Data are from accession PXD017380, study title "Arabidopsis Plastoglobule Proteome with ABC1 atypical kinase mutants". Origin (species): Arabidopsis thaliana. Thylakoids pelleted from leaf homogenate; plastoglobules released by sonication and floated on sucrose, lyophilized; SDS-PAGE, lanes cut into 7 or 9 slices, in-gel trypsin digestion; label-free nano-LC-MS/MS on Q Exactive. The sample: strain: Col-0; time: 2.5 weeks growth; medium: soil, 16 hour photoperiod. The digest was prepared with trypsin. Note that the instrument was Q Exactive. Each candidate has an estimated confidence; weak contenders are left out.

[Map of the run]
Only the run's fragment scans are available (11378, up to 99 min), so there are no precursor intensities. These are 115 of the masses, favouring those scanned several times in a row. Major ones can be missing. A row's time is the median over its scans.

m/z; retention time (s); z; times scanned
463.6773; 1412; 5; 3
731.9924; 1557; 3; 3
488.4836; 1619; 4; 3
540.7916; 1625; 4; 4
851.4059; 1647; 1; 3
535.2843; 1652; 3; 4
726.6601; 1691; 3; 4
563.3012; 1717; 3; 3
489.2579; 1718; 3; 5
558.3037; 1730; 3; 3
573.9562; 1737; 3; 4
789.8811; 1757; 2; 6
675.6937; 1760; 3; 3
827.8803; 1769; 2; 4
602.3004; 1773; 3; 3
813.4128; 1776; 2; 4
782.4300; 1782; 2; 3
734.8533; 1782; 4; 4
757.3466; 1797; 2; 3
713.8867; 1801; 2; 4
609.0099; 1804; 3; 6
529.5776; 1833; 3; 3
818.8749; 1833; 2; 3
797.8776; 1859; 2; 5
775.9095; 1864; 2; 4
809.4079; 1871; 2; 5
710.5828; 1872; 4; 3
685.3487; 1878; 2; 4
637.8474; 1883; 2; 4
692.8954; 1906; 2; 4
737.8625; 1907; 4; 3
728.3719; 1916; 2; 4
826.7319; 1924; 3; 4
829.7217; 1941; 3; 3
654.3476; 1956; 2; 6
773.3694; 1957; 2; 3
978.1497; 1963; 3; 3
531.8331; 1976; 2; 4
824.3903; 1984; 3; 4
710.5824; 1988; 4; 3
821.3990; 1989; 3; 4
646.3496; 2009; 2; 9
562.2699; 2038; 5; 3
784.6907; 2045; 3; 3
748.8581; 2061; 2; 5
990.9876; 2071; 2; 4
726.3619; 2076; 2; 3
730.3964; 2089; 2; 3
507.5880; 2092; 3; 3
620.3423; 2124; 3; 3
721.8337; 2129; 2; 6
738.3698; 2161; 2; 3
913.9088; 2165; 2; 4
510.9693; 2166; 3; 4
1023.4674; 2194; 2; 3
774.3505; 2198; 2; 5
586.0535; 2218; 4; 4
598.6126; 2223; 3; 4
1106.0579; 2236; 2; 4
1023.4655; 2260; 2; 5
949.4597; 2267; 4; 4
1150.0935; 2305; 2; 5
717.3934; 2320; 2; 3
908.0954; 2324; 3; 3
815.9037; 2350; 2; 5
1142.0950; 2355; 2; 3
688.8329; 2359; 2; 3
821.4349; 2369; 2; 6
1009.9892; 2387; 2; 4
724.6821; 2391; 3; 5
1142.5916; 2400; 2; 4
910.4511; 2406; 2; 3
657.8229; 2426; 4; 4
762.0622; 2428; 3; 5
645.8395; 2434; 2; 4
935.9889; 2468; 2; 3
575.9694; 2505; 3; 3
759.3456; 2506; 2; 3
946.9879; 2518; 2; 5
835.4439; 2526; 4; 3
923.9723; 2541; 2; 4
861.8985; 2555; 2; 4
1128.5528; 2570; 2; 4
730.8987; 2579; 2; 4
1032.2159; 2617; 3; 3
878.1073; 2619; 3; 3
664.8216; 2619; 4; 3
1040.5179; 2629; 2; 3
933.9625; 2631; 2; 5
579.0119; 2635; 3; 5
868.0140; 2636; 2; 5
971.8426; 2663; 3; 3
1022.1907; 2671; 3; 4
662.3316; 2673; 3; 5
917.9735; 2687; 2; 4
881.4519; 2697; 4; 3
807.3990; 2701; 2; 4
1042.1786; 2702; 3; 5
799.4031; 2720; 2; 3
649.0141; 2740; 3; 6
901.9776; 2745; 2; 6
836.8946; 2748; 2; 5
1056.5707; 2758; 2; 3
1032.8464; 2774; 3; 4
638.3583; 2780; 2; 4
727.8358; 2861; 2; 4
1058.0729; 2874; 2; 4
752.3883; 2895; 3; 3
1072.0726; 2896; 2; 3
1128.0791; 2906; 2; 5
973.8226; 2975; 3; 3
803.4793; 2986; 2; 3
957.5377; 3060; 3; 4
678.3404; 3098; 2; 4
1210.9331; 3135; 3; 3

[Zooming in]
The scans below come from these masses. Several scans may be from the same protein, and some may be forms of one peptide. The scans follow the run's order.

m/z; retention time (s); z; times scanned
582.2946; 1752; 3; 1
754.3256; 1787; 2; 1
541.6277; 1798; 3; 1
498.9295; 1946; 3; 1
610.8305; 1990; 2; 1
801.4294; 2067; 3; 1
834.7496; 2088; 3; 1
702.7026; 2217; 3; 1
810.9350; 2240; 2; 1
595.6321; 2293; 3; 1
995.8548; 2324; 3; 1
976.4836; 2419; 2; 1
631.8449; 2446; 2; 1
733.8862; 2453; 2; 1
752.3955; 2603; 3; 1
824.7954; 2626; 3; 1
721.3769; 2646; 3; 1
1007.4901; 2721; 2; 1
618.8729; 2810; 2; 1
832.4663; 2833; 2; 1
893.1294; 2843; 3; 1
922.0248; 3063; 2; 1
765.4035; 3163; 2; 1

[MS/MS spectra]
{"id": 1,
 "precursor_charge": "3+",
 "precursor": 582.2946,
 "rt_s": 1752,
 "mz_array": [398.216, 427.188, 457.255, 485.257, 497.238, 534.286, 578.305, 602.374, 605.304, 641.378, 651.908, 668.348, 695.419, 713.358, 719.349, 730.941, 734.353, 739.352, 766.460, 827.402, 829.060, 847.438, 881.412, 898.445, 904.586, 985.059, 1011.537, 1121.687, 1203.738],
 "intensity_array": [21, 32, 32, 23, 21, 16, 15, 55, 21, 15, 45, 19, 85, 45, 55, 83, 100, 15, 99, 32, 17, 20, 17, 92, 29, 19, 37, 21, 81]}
Fragment ions: 398.22: y3 +HNK | 713.36: y6 +DLS | 827.40: y7 +N | 898.45: y8 +A | 1011.54: y9 +I | 719.35: y13^2+ | 605.30: b6 | 734.35: b7 +E | 847.44: b8 +I | 881.41: y8-17
Best match: GHIPEAEIANDLSHNK (prob. 90%)
Protein: CRAL-TRIO domain-containing protein (At1g01630, A0A178W2W3)

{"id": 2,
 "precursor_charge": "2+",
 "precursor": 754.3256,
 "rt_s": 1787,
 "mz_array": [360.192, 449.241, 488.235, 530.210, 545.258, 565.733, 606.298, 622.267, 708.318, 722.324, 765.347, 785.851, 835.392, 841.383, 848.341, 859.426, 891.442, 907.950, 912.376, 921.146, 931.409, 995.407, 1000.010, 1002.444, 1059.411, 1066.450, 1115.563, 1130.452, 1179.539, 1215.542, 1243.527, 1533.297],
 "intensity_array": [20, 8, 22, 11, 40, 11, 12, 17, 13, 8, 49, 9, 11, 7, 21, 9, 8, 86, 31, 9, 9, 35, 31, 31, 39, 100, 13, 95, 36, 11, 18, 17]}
Fragment ions: 488.24: y4 | 545.26: y5 +G | 708.32: y6 +Y | 765.35: y7 +G | 912.38: y8 +M[Oxidation] | 1059.41: y9 +M[Oxidation] | 530.21: y9^2+ | 1130.45: y10 +A | 565.73: y10^2+ | 1243.53: y11 +I | 622.27: y11^2+ | 449.24: b4 | 995.41: y9-64 | 1066.45: y10-64 | 1179.54: y11-64 | 360.19: b3-18 | 722.32: prec-64^2+
Best match: YTIAM[Oxidation]M[Oxidation]GYGPEDK (prob. 99%)
Protein: Probable lactoylglutathione lyase, chloroplastic (At1g67280, Q8W593)

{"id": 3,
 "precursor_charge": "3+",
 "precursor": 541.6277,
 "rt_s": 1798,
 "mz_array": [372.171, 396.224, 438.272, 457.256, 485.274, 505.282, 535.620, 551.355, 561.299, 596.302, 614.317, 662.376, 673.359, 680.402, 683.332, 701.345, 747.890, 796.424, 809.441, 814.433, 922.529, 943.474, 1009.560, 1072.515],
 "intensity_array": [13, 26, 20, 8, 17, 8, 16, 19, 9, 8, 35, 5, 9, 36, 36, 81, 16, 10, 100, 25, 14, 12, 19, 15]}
Fragment ions: 438.27: y3 +YKK | 551.36: y4 +L | 680.40: y5 +E | 809.44: y6 +E | 922.53: y7 +I | 1009.56: y8 +S | 505.28: y8^2+ | 747.89: y13^2+ | 485.27: b5 | 614.32: b6 +E | 701.35: b7 +S | 814.43: b8 +I | 943.47: b9 +E | 1072.52: b10 +E | 396.22: b4-18 | 596.30: b6-18 | 683.33: b7-18 | 796.42: b8-18 | 535.62: prec-18^3+
Best match: KGVEAESIEELYKK (prob. 99%)
Protein: Large ribosomal subunit protein uL18z (RPL5A, Q8LBI1)

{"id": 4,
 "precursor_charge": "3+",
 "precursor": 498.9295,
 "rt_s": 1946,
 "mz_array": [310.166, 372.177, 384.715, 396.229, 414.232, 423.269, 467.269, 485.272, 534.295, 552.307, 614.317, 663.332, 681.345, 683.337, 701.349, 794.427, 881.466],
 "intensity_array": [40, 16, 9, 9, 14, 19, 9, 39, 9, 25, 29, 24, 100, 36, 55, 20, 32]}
Compared with scan 3, the neutral mass is about 128.09 Da lighter. The peaks in common include that scan's b5, b6 and b7. Shifted by that mass: that scan's y4 to 423.27 (y3 here), y5 to 552.31 (y4 here), y6 to 681.35 (y5 here), y7 to 794.43 (y6 here), y8 to 881.47 (y7 here).
Fragment ions: 423.27: y3 +LYK | 552.31: y4 +E | 681.35: y5 +E | 794.43: y6 +I | 881.47: y7 +S | 414.23: b4 | 485.27: b5 +A | 614.32: b6 +E | 701.35: b7 +S | 534.30: y4-18 | 663.33: y5-18 | 396.23: b4-18 | 467.27: b5-18 | 683.34: b7-18 | 372.18: internal IEE
Best match: KGVEAESIEELYK (prob. 99%)
Protein: Large ribosomal subunit protein uL18z (RPL5A, Q8LBI1)

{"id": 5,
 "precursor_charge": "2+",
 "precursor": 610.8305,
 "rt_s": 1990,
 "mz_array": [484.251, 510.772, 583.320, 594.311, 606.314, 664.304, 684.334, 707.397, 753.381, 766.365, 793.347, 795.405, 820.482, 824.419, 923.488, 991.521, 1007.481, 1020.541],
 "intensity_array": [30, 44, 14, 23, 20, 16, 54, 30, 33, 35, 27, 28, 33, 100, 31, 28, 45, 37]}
Fragment ions: 606.31: y6 | 753.38: y7 +F | 824.42: y8 +A | 923.49: y9 +V | 1020.54: y10 +P | 510.77: y10^2+
Best match: SLPVAFGTETAK (prob. 90%)
Protein: Chlorophyll synthase, chloroplastic (CHLG, Q38833)

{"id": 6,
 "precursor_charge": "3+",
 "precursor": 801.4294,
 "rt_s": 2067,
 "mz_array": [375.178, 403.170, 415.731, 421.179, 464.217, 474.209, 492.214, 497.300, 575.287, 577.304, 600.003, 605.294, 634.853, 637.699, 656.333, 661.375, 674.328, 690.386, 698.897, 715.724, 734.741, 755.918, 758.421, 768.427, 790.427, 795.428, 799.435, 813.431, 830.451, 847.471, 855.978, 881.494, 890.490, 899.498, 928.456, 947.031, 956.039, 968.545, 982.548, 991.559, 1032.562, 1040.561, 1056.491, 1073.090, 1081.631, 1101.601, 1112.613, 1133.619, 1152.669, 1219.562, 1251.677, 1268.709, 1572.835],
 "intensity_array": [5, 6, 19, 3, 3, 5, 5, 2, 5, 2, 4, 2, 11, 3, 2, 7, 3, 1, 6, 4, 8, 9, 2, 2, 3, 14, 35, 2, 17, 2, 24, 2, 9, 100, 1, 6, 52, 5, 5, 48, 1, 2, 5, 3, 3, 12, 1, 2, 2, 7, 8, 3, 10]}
Fragment ions: 575.29: y5 | 830.45: y7 +VR | 415.73: y7^2+ | 1268.71: y11 | 634.85: y11^2+ | 698.90: y12^2+ +K | 755.92: y13^2+ +N | 799.44: y14^2+ +S | 855.98: y15^2+ +L | 899.50: y16^2+ +S | 956.04: y17^2+ +I | 991.56: y18^2+ +A | 1073.09: y19^2+ +Y | 715.72: y19^3+ | 1101.60: y20^2+ +G | 734.74: y20^3+ | 758.42: y21^3+ +A | 421.18: b4 | 492.21: b5 +A | 605.29: b6 +I | 1572.84: b15 | 813.43: y7-17 | 928.46: y8-17 | 1040.56: y9-18 | 1251.68: y11-17 | 690.39: y12-17^2+ | 790.43: y14-18^2+ | 847.47: y15-17^2+ | 890.49: y16-18^2+ | 947.03: y17-18^2+ | 982.55: y18-18^2+ | 464.22: a5 | 577.30: a6 | 795.43: prec-18^3+
Best match: EAGYAISLSNKPLLDVRPSSER (prob. 99%)
Protein: Rhodanese-like domain-containing protein 11, chloroplastic (STR11, Q0WWT7)

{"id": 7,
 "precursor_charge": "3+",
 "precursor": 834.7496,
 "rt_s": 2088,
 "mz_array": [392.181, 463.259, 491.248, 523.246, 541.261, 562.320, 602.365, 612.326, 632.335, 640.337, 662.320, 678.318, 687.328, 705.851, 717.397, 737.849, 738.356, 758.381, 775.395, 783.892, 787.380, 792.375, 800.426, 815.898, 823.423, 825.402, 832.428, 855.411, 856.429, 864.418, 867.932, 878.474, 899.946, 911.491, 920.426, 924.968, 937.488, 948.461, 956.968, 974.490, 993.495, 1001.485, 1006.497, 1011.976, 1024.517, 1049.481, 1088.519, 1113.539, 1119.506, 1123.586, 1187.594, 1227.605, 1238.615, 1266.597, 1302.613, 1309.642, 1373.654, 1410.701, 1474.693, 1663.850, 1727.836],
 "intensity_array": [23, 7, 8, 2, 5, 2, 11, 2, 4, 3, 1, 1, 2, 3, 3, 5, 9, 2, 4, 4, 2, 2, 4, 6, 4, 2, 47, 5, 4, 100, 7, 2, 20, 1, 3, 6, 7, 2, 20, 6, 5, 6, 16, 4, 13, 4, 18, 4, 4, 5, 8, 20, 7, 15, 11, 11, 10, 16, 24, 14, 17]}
Fragment ions: 602.37: y6 | 717.40: y7 +D | 1001.49: y9 +H[Oxidation]M | 1088.52: y10 +S | 1187.59: y11 +V | 1302.61: y12 +D | 1373.65: y13 +A | 687.33: y13^2+ | 1474.69: y14 +T | 737.85: y14^2+ | 787.38: y15^2+ +V | 815.90: y16^2+ +G | 1727.84: y17 +P | 864.42: y17^2+ | 899.95: y18^2+ +A | 956.97: y19^2+ +N | 1006.50: y20^2+ +V | 1113.54: y22^2+ +DV | 392.18: b3 +LYD | 491.25: b4 +V | 775.40: b7 +VNA | 678.32: y13-18^2+ | 948.46: y19-17^2+ | 758.38: b7-17 | 855.41: b8-17 | 463.26: a4 | 541.26: internal PGVTAD
Best match: LYDVVNAPGVTADVSH[Oxidation]MDTGAVVR (prob. 85%) or LYDVVNAPGVTADVSHM[Oxidation]DTGAVVR (prob. 15%)
Protein: Malate dehydrogenase 2, peroxisomal (PMDH2, Q9ZP05)

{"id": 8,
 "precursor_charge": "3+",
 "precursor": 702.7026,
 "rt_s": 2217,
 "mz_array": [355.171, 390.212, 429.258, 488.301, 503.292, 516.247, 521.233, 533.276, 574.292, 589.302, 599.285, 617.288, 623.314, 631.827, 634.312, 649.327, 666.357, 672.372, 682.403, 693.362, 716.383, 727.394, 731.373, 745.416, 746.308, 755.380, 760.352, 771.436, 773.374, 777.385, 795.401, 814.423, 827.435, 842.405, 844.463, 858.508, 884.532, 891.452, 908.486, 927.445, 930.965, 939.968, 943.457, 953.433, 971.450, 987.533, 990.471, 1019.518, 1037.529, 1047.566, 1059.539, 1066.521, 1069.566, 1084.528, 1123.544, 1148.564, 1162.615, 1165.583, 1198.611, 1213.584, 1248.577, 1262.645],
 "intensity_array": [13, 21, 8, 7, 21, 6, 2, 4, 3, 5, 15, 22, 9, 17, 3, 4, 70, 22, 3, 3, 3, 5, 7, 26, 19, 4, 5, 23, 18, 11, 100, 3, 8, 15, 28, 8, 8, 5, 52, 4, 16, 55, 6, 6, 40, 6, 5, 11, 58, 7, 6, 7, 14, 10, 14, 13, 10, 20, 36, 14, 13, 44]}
Fragment ions: 390.21: y3 +TNR | 503.29: y4 +L | 666.36: y5 +Y | 795.40: y6 +E | 908.49: y7 +I | 1037.53: y8 +E | 1165.58: y9 +Q | 1262.65: y10 +P | 631.83: y10^2+ | 891.45: y15^2+ | 939.97: y16^2+ +P | 844.46: b8 | 1069.57: b10 +PQ | 1198.61: b11 +E | 649.33: y5-17 | 777.39: y6-18 | 1019.52: y8-18 | 1148.56: y9-17 | 574.29: y9-18^2+ | 623.31: y10-17^2+ | 930.97: y16-18^2+ | 827.44: b8-17 | 516.25: internal PPSSF | 760.35: internal PQEIEY
Best match: VKPPSSFTPQEIEYLTNR (prob. 99%)
Protein: Malate dehydrogenase 2, peroxisomal (PMDH2, Q9ZP05)

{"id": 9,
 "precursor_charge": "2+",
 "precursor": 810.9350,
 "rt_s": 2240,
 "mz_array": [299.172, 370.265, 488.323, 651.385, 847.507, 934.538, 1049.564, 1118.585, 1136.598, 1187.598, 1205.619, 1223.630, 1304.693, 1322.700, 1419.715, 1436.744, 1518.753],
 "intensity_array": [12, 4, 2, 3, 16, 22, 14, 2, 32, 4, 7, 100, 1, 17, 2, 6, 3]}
Fragment ions: 488.32: y4 | 651.39: y5 +Y | 847.51: y7 +PV | 934.54: y8 +S | 1049.56: y9 +D | 1136.60: y10 +S | 1223.63: y11 +S | 1322.70: y12 +V | 1436.74: y13 +N | 299.17: b3 +LAN | 1118.59: y10-18 | 1205.62: y11-18 | 1304.69: y12-18 | 1419.72: y13-17
Best match: LANVSSDSPVYLSLR (prob. 99%)
Protein: hypothetical protein (AT9943_LOCUS16979, A0A7G2F1J5)

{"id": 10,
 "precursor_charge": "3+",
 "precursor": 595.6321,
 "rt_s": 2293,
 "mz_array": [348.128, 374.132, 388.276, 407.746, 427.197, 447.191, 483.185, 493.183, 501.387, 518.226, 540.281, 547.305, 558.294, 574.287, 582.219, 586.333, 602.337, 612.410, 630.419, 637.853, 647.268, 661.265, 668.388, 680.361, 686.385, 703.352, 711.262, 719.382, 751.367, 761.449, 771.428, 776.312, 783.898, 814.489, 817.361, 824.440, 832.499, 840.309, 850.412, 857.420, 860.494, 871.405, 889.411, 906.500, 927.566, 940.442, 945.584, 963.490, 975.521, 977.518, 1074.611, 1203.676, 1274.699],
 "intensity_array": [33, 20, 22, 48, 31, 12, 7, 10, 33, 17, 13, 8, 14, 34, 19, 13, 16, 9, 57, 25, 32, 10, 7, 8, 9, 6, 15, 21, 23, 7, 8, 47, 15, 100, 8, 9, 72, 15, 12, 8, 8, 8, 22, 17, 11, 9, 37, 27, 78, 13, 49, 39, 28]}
Fragment ions: -
Best match: no reliable match

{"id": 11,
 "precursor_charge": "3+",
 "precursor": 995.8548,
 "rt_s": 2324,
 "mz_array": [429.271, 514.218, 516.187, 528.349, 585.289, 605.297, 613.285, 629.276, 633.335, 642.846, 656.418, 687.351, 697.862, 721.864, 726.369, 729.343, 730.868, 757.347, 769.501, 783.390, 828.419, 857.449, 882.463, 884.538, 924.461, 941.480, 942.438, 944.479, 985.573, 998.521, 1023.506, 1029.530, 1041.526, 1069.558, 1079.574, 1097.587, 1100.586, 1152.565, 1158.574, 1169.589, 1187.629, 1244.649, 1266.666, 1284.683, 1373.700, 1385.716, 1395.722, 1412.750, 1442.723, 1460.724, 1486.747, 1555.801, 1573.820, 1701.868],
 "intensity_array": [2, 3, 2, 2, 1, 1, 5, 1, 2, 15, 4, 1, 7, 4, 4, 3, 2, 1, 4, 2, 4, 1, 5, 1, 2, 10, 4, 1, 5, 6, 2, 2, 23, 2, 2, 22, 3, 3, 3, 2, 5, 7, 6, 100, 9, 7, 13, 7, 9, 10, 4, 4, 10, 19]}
Fragment ions: -
Best match: no reliable match

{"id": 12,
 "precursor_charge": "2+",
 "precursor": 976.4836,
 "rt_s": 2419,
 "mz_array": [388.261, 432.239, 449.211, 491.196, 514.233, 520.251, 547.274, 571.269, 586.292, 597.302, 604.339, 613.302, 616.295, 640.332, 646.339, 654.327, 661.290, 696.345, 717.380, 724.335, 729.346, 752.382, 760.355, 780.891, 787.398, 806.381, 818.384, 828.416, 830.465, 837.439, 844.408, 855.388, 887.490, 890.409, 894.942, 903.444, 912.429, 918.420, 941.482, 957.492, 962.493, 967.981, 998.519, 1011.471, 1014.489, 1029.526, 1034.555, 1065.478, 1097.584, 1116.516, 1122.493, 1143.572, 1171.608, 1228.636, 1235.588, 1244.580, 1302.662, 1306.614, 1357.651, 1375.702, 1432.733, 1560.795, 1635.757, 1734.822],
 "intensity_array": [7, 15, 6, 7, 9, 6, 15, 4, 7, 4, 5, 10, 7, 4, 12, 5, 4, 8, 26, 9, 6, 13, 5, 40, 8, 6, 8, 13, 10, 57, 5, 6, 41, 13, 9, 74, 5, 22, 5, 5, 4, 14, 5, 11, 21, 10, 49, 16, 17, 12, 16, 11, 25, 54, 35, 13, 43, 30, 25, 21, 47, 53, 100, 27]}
Fragment ions: 432.24: y4 | 547.27: y5 +D | 646.34: y6 +V | 717.38: y7 +A | 830.47: y8 +I | 887.49: y9 +G | 1034.56: y10 +F | 1171.61: y11 +H | 1228.64: y12 +G | 1375.70: y13 +F | 1432.73: y14 +G | 752.38: y15^2+ +A | 1560.80: y16 +G | 780.89: y16^2+ | 837.44: y17^2+ +I | 894.94: y18^2+ +D | 449.21: b4 | 724.34: b7 +AGF | 918.42: b9 +GH | 1065.48: b10 +F | 1122.49: b11 +G | 1235.59: b12 +I | 1306.61: b13 +A | 1635.76: b16 +VDD | 818.38: b16^2+ | 1734.82: b17 +V | 903.44: b18^2+ +A | 828.42: y17-18^2+ | 967.98: prec-17^2+
Best match: YDIGAGFGHFGIAVDDVAK (prob. 99%)
Protein: Probable lactoylglutathione lyase, chloroplastic (At1g67280, Q8W593)

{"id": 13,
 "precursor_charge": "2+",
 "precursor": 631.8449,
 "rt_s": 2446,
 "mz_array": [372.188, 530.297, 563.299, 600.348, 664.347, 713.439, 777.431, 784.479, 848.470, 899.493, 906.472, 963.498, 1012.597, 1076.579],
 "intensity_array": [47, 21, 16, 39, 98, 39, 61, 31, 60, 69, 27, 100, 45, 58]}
Fragment ions: 563.30: y4 | 664.35: y5 +T | 777.43: y6 +I | 848.47: y7 +A | 963.50: y8 +D | 1076.58: y9 +L | 600.35: y5-64 | 899.49: y8-64
Best match: SVLDAITQM[Oxidation]IR (prob. 99%)
Protein: Mitochondrial uncoupling protein 5 (PUMP5, Q9SJY5)

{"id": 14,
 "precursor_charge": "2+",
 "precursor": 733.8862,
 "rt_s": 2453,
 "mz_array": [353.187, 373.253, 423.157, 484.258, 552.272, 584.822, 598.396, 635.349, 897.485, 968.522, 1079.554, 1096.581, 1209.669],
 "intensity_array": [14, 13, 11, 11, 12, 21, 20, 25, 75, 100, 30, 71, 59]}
Fragment ions: 373.25: y3 +VVR | 635.35: y5 +FD | 897.49: y7 +YV | 968.52: y8 +A | 1096.58: y9 +Q | 1209.67: y10 +I | 1079.55: y9-17 | 353.19: b3-18 | 552.27: b5-18
Best match: EQIQAYVFDVVR (prob. 99%)
Protein: Hypersensitive-induced response protein 4 (HIR4, Q9FHM7)

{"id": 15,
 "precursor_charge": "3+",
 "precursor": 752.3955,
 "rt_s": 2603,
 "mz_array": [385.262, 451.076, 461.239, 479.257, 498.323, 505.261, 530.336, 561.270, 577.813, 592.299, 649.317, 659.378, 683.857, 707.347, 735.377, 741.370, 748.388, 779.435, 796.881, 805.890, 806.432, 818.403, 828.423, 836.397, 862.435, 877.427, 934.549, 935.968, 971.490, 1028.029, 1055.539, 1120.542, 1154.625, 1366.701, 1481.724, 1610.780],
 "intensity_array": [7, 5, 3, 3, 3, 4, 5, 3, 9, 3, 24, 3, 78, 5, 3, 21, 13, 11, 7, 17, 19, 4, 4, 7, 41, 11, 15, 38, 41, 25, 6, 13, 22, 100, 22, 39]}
Fragment ions: 530.34: y4 | 659.38: y5 +E | 806.43: y6 +F | 934.55: y7 +K | 1154.63: y9 +GY | 577.81: y9^2+ | 1366.70: y11 +PD | 683.86: y11^2+ | 1481.72: y12 +D | 741.37: y12^2+ | 1610.78: y13 +E | 805.89: y13^2+ | 862.44: y14^2+ +I | 935.97: y15^2+ +F | 971.49: y16^2+ +A | 1028.03: y17^2+ +I | 796.88: y13-18^2+ | 461.24: internal AFIE | 561.27: internal PDGYK
Best match: TVIAFIEDPDGYKFELLER (prob. 99%)
Protein: Probable lactoylglutathione lyase, chloroplastic (At1g67280, Q8W593)
Likely interfering peptide: LTYTLDEIEGPFEVGSDGSVK (3+), giving 505.26: y5 | 592.30: y6 | 649.32: y7 | 748.39: y8 | 877.43: y9

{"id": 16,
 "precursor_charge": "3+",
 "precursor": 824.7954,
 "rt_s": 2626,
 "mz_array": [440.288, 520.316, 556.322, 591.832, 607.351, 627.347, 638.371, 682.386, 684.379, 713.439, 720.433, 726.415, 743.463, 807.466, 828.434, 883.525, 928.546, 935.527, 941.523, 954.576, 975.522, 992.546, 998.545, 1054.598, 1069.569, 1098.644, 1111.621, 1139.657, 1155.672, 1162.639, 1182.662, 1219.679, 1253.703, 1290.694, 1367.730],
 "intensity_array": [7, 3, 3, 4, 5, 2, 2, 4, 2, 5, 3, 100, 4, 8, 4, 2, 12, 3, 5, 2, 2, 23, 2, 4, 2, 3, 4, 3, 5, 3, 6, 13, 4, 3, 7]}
Fragment ions: 520.32: y4 | 607.35: y5 +S | 720.43: y6 +L | 807.47: y7 +S | 935.53: y8 +Q | 992.55: y9 +G | 1162.64: y11 +GI | 1219.68: y12 +G | 1290.69: y13 +A | 828.43: b9 | 941.52: b10 +I | 1054.60: b11 +L | 1111.62: b12 +G | 556.32: b12^2+ | 1182.66: b13 +A | 591.83: b13^2+ | 1253.70: b14 +A | 627.35: b14^2+ | 1367.73: b16 +GG | 684.38: b16^2+ | 743.46: y7-64 | 928.55: y9-64 | 975.52: y9-17 | 1155.67: y12-64
Best match: GGNPGFKVAILGAAGGIGQSLSLLM[Oxidation]K (prob. 99%)
Protein: Malate dehydrogenase 2, peroxisomal (PMDH2, Q9ZP05)

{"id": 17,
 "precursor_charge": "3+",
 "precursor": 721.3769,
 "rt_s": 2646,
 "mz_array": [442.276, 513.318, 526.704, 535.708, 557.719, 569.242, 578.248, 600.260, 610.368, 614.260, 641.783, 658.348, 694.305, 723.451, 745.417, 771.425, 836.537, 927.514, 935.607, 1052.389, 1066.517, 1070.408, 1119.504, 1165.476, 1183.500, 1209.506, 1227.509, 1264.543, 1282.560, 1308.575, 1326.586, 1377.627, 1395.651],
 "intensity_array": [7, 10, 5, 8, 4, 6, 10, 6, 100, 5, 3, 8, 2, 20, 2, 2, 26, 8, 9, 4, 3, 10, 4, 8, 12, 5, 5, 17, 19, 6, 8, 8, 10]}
Fragment ions: 442.28: y4 | 513.32: y5 +A | 610.37: y6 +P | 723.45: y7 +I | 836.54: y8 +I | 935.61: y9 +V | 694.31: b6 | 1227.51: b11 | 1326.59: b12 +V | 1209.51: b11-18 | 1308.58: b12-18
Best match: QLEDALTGM[Oxidation]DLVIIPAGIPR with an aluminium ion in place of three protons (+23.958 Da) (unlocalised) (prob. 40%)
Protein: Malate dehydrogenase 2, peroxisomal (PMDH2, Q9ZP05), if the peptide is right

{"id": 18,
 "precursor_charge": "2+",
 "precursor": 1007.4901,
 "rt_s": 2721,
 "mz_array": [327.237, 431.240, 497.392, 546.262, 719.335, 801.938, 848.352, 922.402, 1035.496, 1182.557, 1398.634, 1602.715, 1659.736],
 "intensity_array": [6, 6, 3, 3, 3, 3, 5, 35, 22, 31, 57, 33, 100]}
Fragment ions: 431.24: y3 +QQR | 546.26: y4 +D | 922.40: y7 +GW[Dioxidation]T | 1035.50: y8 +L | 1182.56: y9 +F | 1398.63: y11 +SE | 1602.72: y13 +GF | 1659.74: y14 +G | 848.35: y6-17
Best match: LAGIGGFSEFLGW[Dioxidation]TDQQR (prob. 40%)
Protein: Rhodanese-like domain-containing protein 11, chloroplastic (STR11, Q0WWT7), if the peptide is right

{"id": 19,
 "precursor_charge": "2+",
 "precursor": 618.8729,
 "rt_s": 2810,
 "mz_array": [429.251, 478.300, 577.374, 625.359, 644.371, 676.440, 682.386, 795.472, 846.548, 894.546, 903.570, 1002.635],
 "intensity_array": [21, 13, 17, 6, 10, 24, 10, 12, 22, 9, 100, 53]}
Fragment ions: 478.30: y4 | 577.37: y5 +V | 676.44: y6 +V | 846.55: y8 +GI | 903.57: y9 +G | 1002.64: y10 +V
Best match: SFVGGIVVAFLK (prob. 99%)
Protein: Chlorophyllase-1 (CLH1, O22527)

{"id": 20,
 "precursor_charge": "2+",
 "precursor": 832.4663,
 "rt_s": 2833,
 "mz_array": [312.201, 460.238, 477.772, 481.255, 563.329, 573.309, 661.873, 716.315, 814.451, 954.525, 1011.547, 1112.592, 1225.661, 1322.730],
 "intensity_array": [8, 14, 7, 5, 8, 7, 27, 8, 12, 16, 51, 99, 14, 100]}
Fragment ions: 563.33: y5 | 477.77: y8^2+ +PFF | 1011.55: y9 +G | 1112.59: y10 +T | 1225.66: y11 +I | 1322.73: y12 +P | 661.87: y12^2+ | 954.53: b9
Best match: EVLPITGPFFVAAFR (prob. 99%)
Protein: WAT1-related protein At3g02690, chloroplastic (At3g02690, Q93V85)

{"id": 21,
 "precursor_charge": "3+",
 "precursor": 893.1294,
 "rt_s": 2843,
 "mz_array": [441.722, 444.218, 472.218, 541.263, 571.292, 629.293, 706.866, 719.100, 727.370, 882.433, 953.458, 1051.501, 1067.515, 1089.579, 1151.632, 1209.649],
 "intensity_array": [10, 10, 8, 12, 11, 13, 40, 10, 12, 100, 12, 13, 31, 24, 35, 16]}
Fragment ions: 629.29: y6 | 882.43: y9 +PGV | 441.72: y9^2+ | 953.46: y10 +A | 1067.52: y11 +N | 472.22: b4 | 571.29: b5 +V | 706.87: b12^2+ | 541.26: internal PGVTAD
Best match: M[Oxidation]NPLVSLLHLYDVVNAPGVTADVSH (prob. 80%) or MNP[Oxidation]LVSLLHLYDVVNAPGVTADVSH (prob. 10%)
Protein: Malate dehydrogenase 2, peroxisomal (PMDH2, Q9ZP05)

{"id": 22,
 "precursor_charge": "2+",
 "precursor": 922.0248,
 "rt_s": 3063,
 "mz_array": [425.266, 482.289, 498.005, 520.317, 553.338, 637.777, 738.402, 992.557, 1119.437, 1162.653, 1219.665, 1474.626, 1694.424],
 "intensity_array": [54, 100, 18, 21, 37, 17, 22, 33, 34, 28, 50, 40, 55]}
Fragment ions: 520.32: y4 | 992.56: y9 | 1162.65: y11 +GI | 1219.67: y12 +G | 482.29: b5 | 553.34: b6 +A | 738.40: b9 +AGG
Best match: [Formyl]-VAILGAAGGIGQSLSLLM[Oxidation]K (prob. 40%)
Protein: Malate dehydrogenase 2, peroxisomal (PMDH2, Q9ZP05), if the peptide is right

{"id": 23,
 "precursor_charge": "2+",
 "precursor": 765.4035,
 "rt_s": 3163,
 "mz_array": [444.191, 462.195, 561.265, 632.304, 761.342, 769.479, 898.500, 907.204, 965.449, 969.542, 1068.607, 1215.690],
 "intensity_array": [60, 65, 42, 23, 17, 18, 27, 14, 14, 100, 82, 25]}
Fragment ions: 898.50: y8 | 969.54: y9 +A | 1068.61: y10 +V | 1215.69: y11 +F | 462.20: b4 | 561.27: b5 +V | 632.30: b6 +A | 761.34: b7 +E | 444.19: b4-18
Best match: [Formyl]-ANTFVAEVLGLDPR (prob. 40%)
Protein: Malate dehydrogenase 2, peroxisomal (PMDH2, Q9ZP05), if the peptide is right

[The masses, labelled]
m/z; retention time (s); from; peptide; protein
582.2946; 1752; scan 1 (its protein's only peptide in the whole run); GHIPEAEIANDLSHNK; CRAL-TRIO domain-containing protein (A0A178W2W3) (rests on one peptide)
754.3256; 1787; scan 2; YTIAM[Oxidation]M[Oxidation]GYGPEDK; At1g67280
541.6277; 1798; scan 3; KGVEAESIEELYKK; RPL5A
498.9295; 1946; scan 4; KGVEAESIEELYK; RPL5A
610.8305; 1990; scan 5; SLPVAFGTETAK; CHLG
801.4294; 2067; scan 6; EAGYAISLSNKPLLDVRPSSER; STR11
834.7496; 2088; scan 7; LYDVVNAPGVTADVSH[Oxidation]MDTGAVVR (site uncertain); PMDH2
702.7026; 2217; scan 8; VKPPSSFTPQEIEYLTNR; PMDH2
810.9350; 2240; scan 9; LANVSSDSPVYLSLR; hypothetical protein (A0A7G2F1J5)
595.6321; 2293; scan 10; no label; -
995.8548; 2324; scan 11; no label; -
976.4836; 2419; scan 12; YDIGAGFGHFGIAVDDVAK; At1g67280
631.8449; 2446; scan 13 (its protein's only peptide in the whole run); SVLDAITQM[Oxidation]IR; PUMP5 (rests on one peptide)
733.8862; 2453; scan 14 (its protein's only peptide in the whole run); EQIQAYVFDVVR; HIR4 (rests on one peptide)
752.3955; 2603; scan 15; TVIAFIEDPDGYKFELLER; At1g67280
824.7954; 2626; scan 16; GGNPGFKVAILGAAGGIGQSLSLLM[Oxidation]K; PMDH2
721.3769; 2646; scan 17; QLEDALTGM[Oxidation]DLVIIPAGIPR and an aluminium ion in place of three protons (+23.958 Da), position not fixed by the fragments (only a guess); PMDH2, if the peptide is right
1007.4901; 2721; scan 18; LAGIGGFSEFLGW[Dioxidation]TDQQR (only a guess); STR11, if the peptide is right
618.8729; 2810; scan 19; SFVGGIVVAFLK; CLH1
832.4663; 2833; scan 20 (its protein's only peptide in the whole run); EVLPITGPFFVAAFR; At3g02690 (rests on one peptide)
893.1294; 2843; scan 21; M[Oxidation]NPLVSLLHLYDVVNAPGVTADVSH (site uncertain); PMDH2
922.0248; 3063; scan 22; [Formyl]-VAILGAAGGIGQSLSLLM[Oxidation]K (only a guess); PMDH2, if the peptide is right
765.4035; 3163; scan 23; [Formyl]-ANTFVAEVLGLDPR (only a guess); PMDH2, if the peptide is right

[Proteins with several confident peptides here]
- Scans 2, 12 and 15: 3 peptides of Probable lactoylglutathione lyase, chloroplastic (At1g67280, Q8W593). These scans cover residues 152-170, 194-212 and 255-267 of its 350 residues.
- Scans 3 and 4: 2 peptides of Large ribosomal subunit protein uL18z (RPL5A, Q8LBI1). These scans cover residues 228-241 of its 301 residues.
- Scans 7, 8, 16 and 21: 4 peptides of Malate dehydrogenase 2, peroxisomal (PMDH2, Q9ZP05). These scans cover residues 38-96 and 230-247 of its 354 residues. Scans 17, 22 and 23 may belong here too.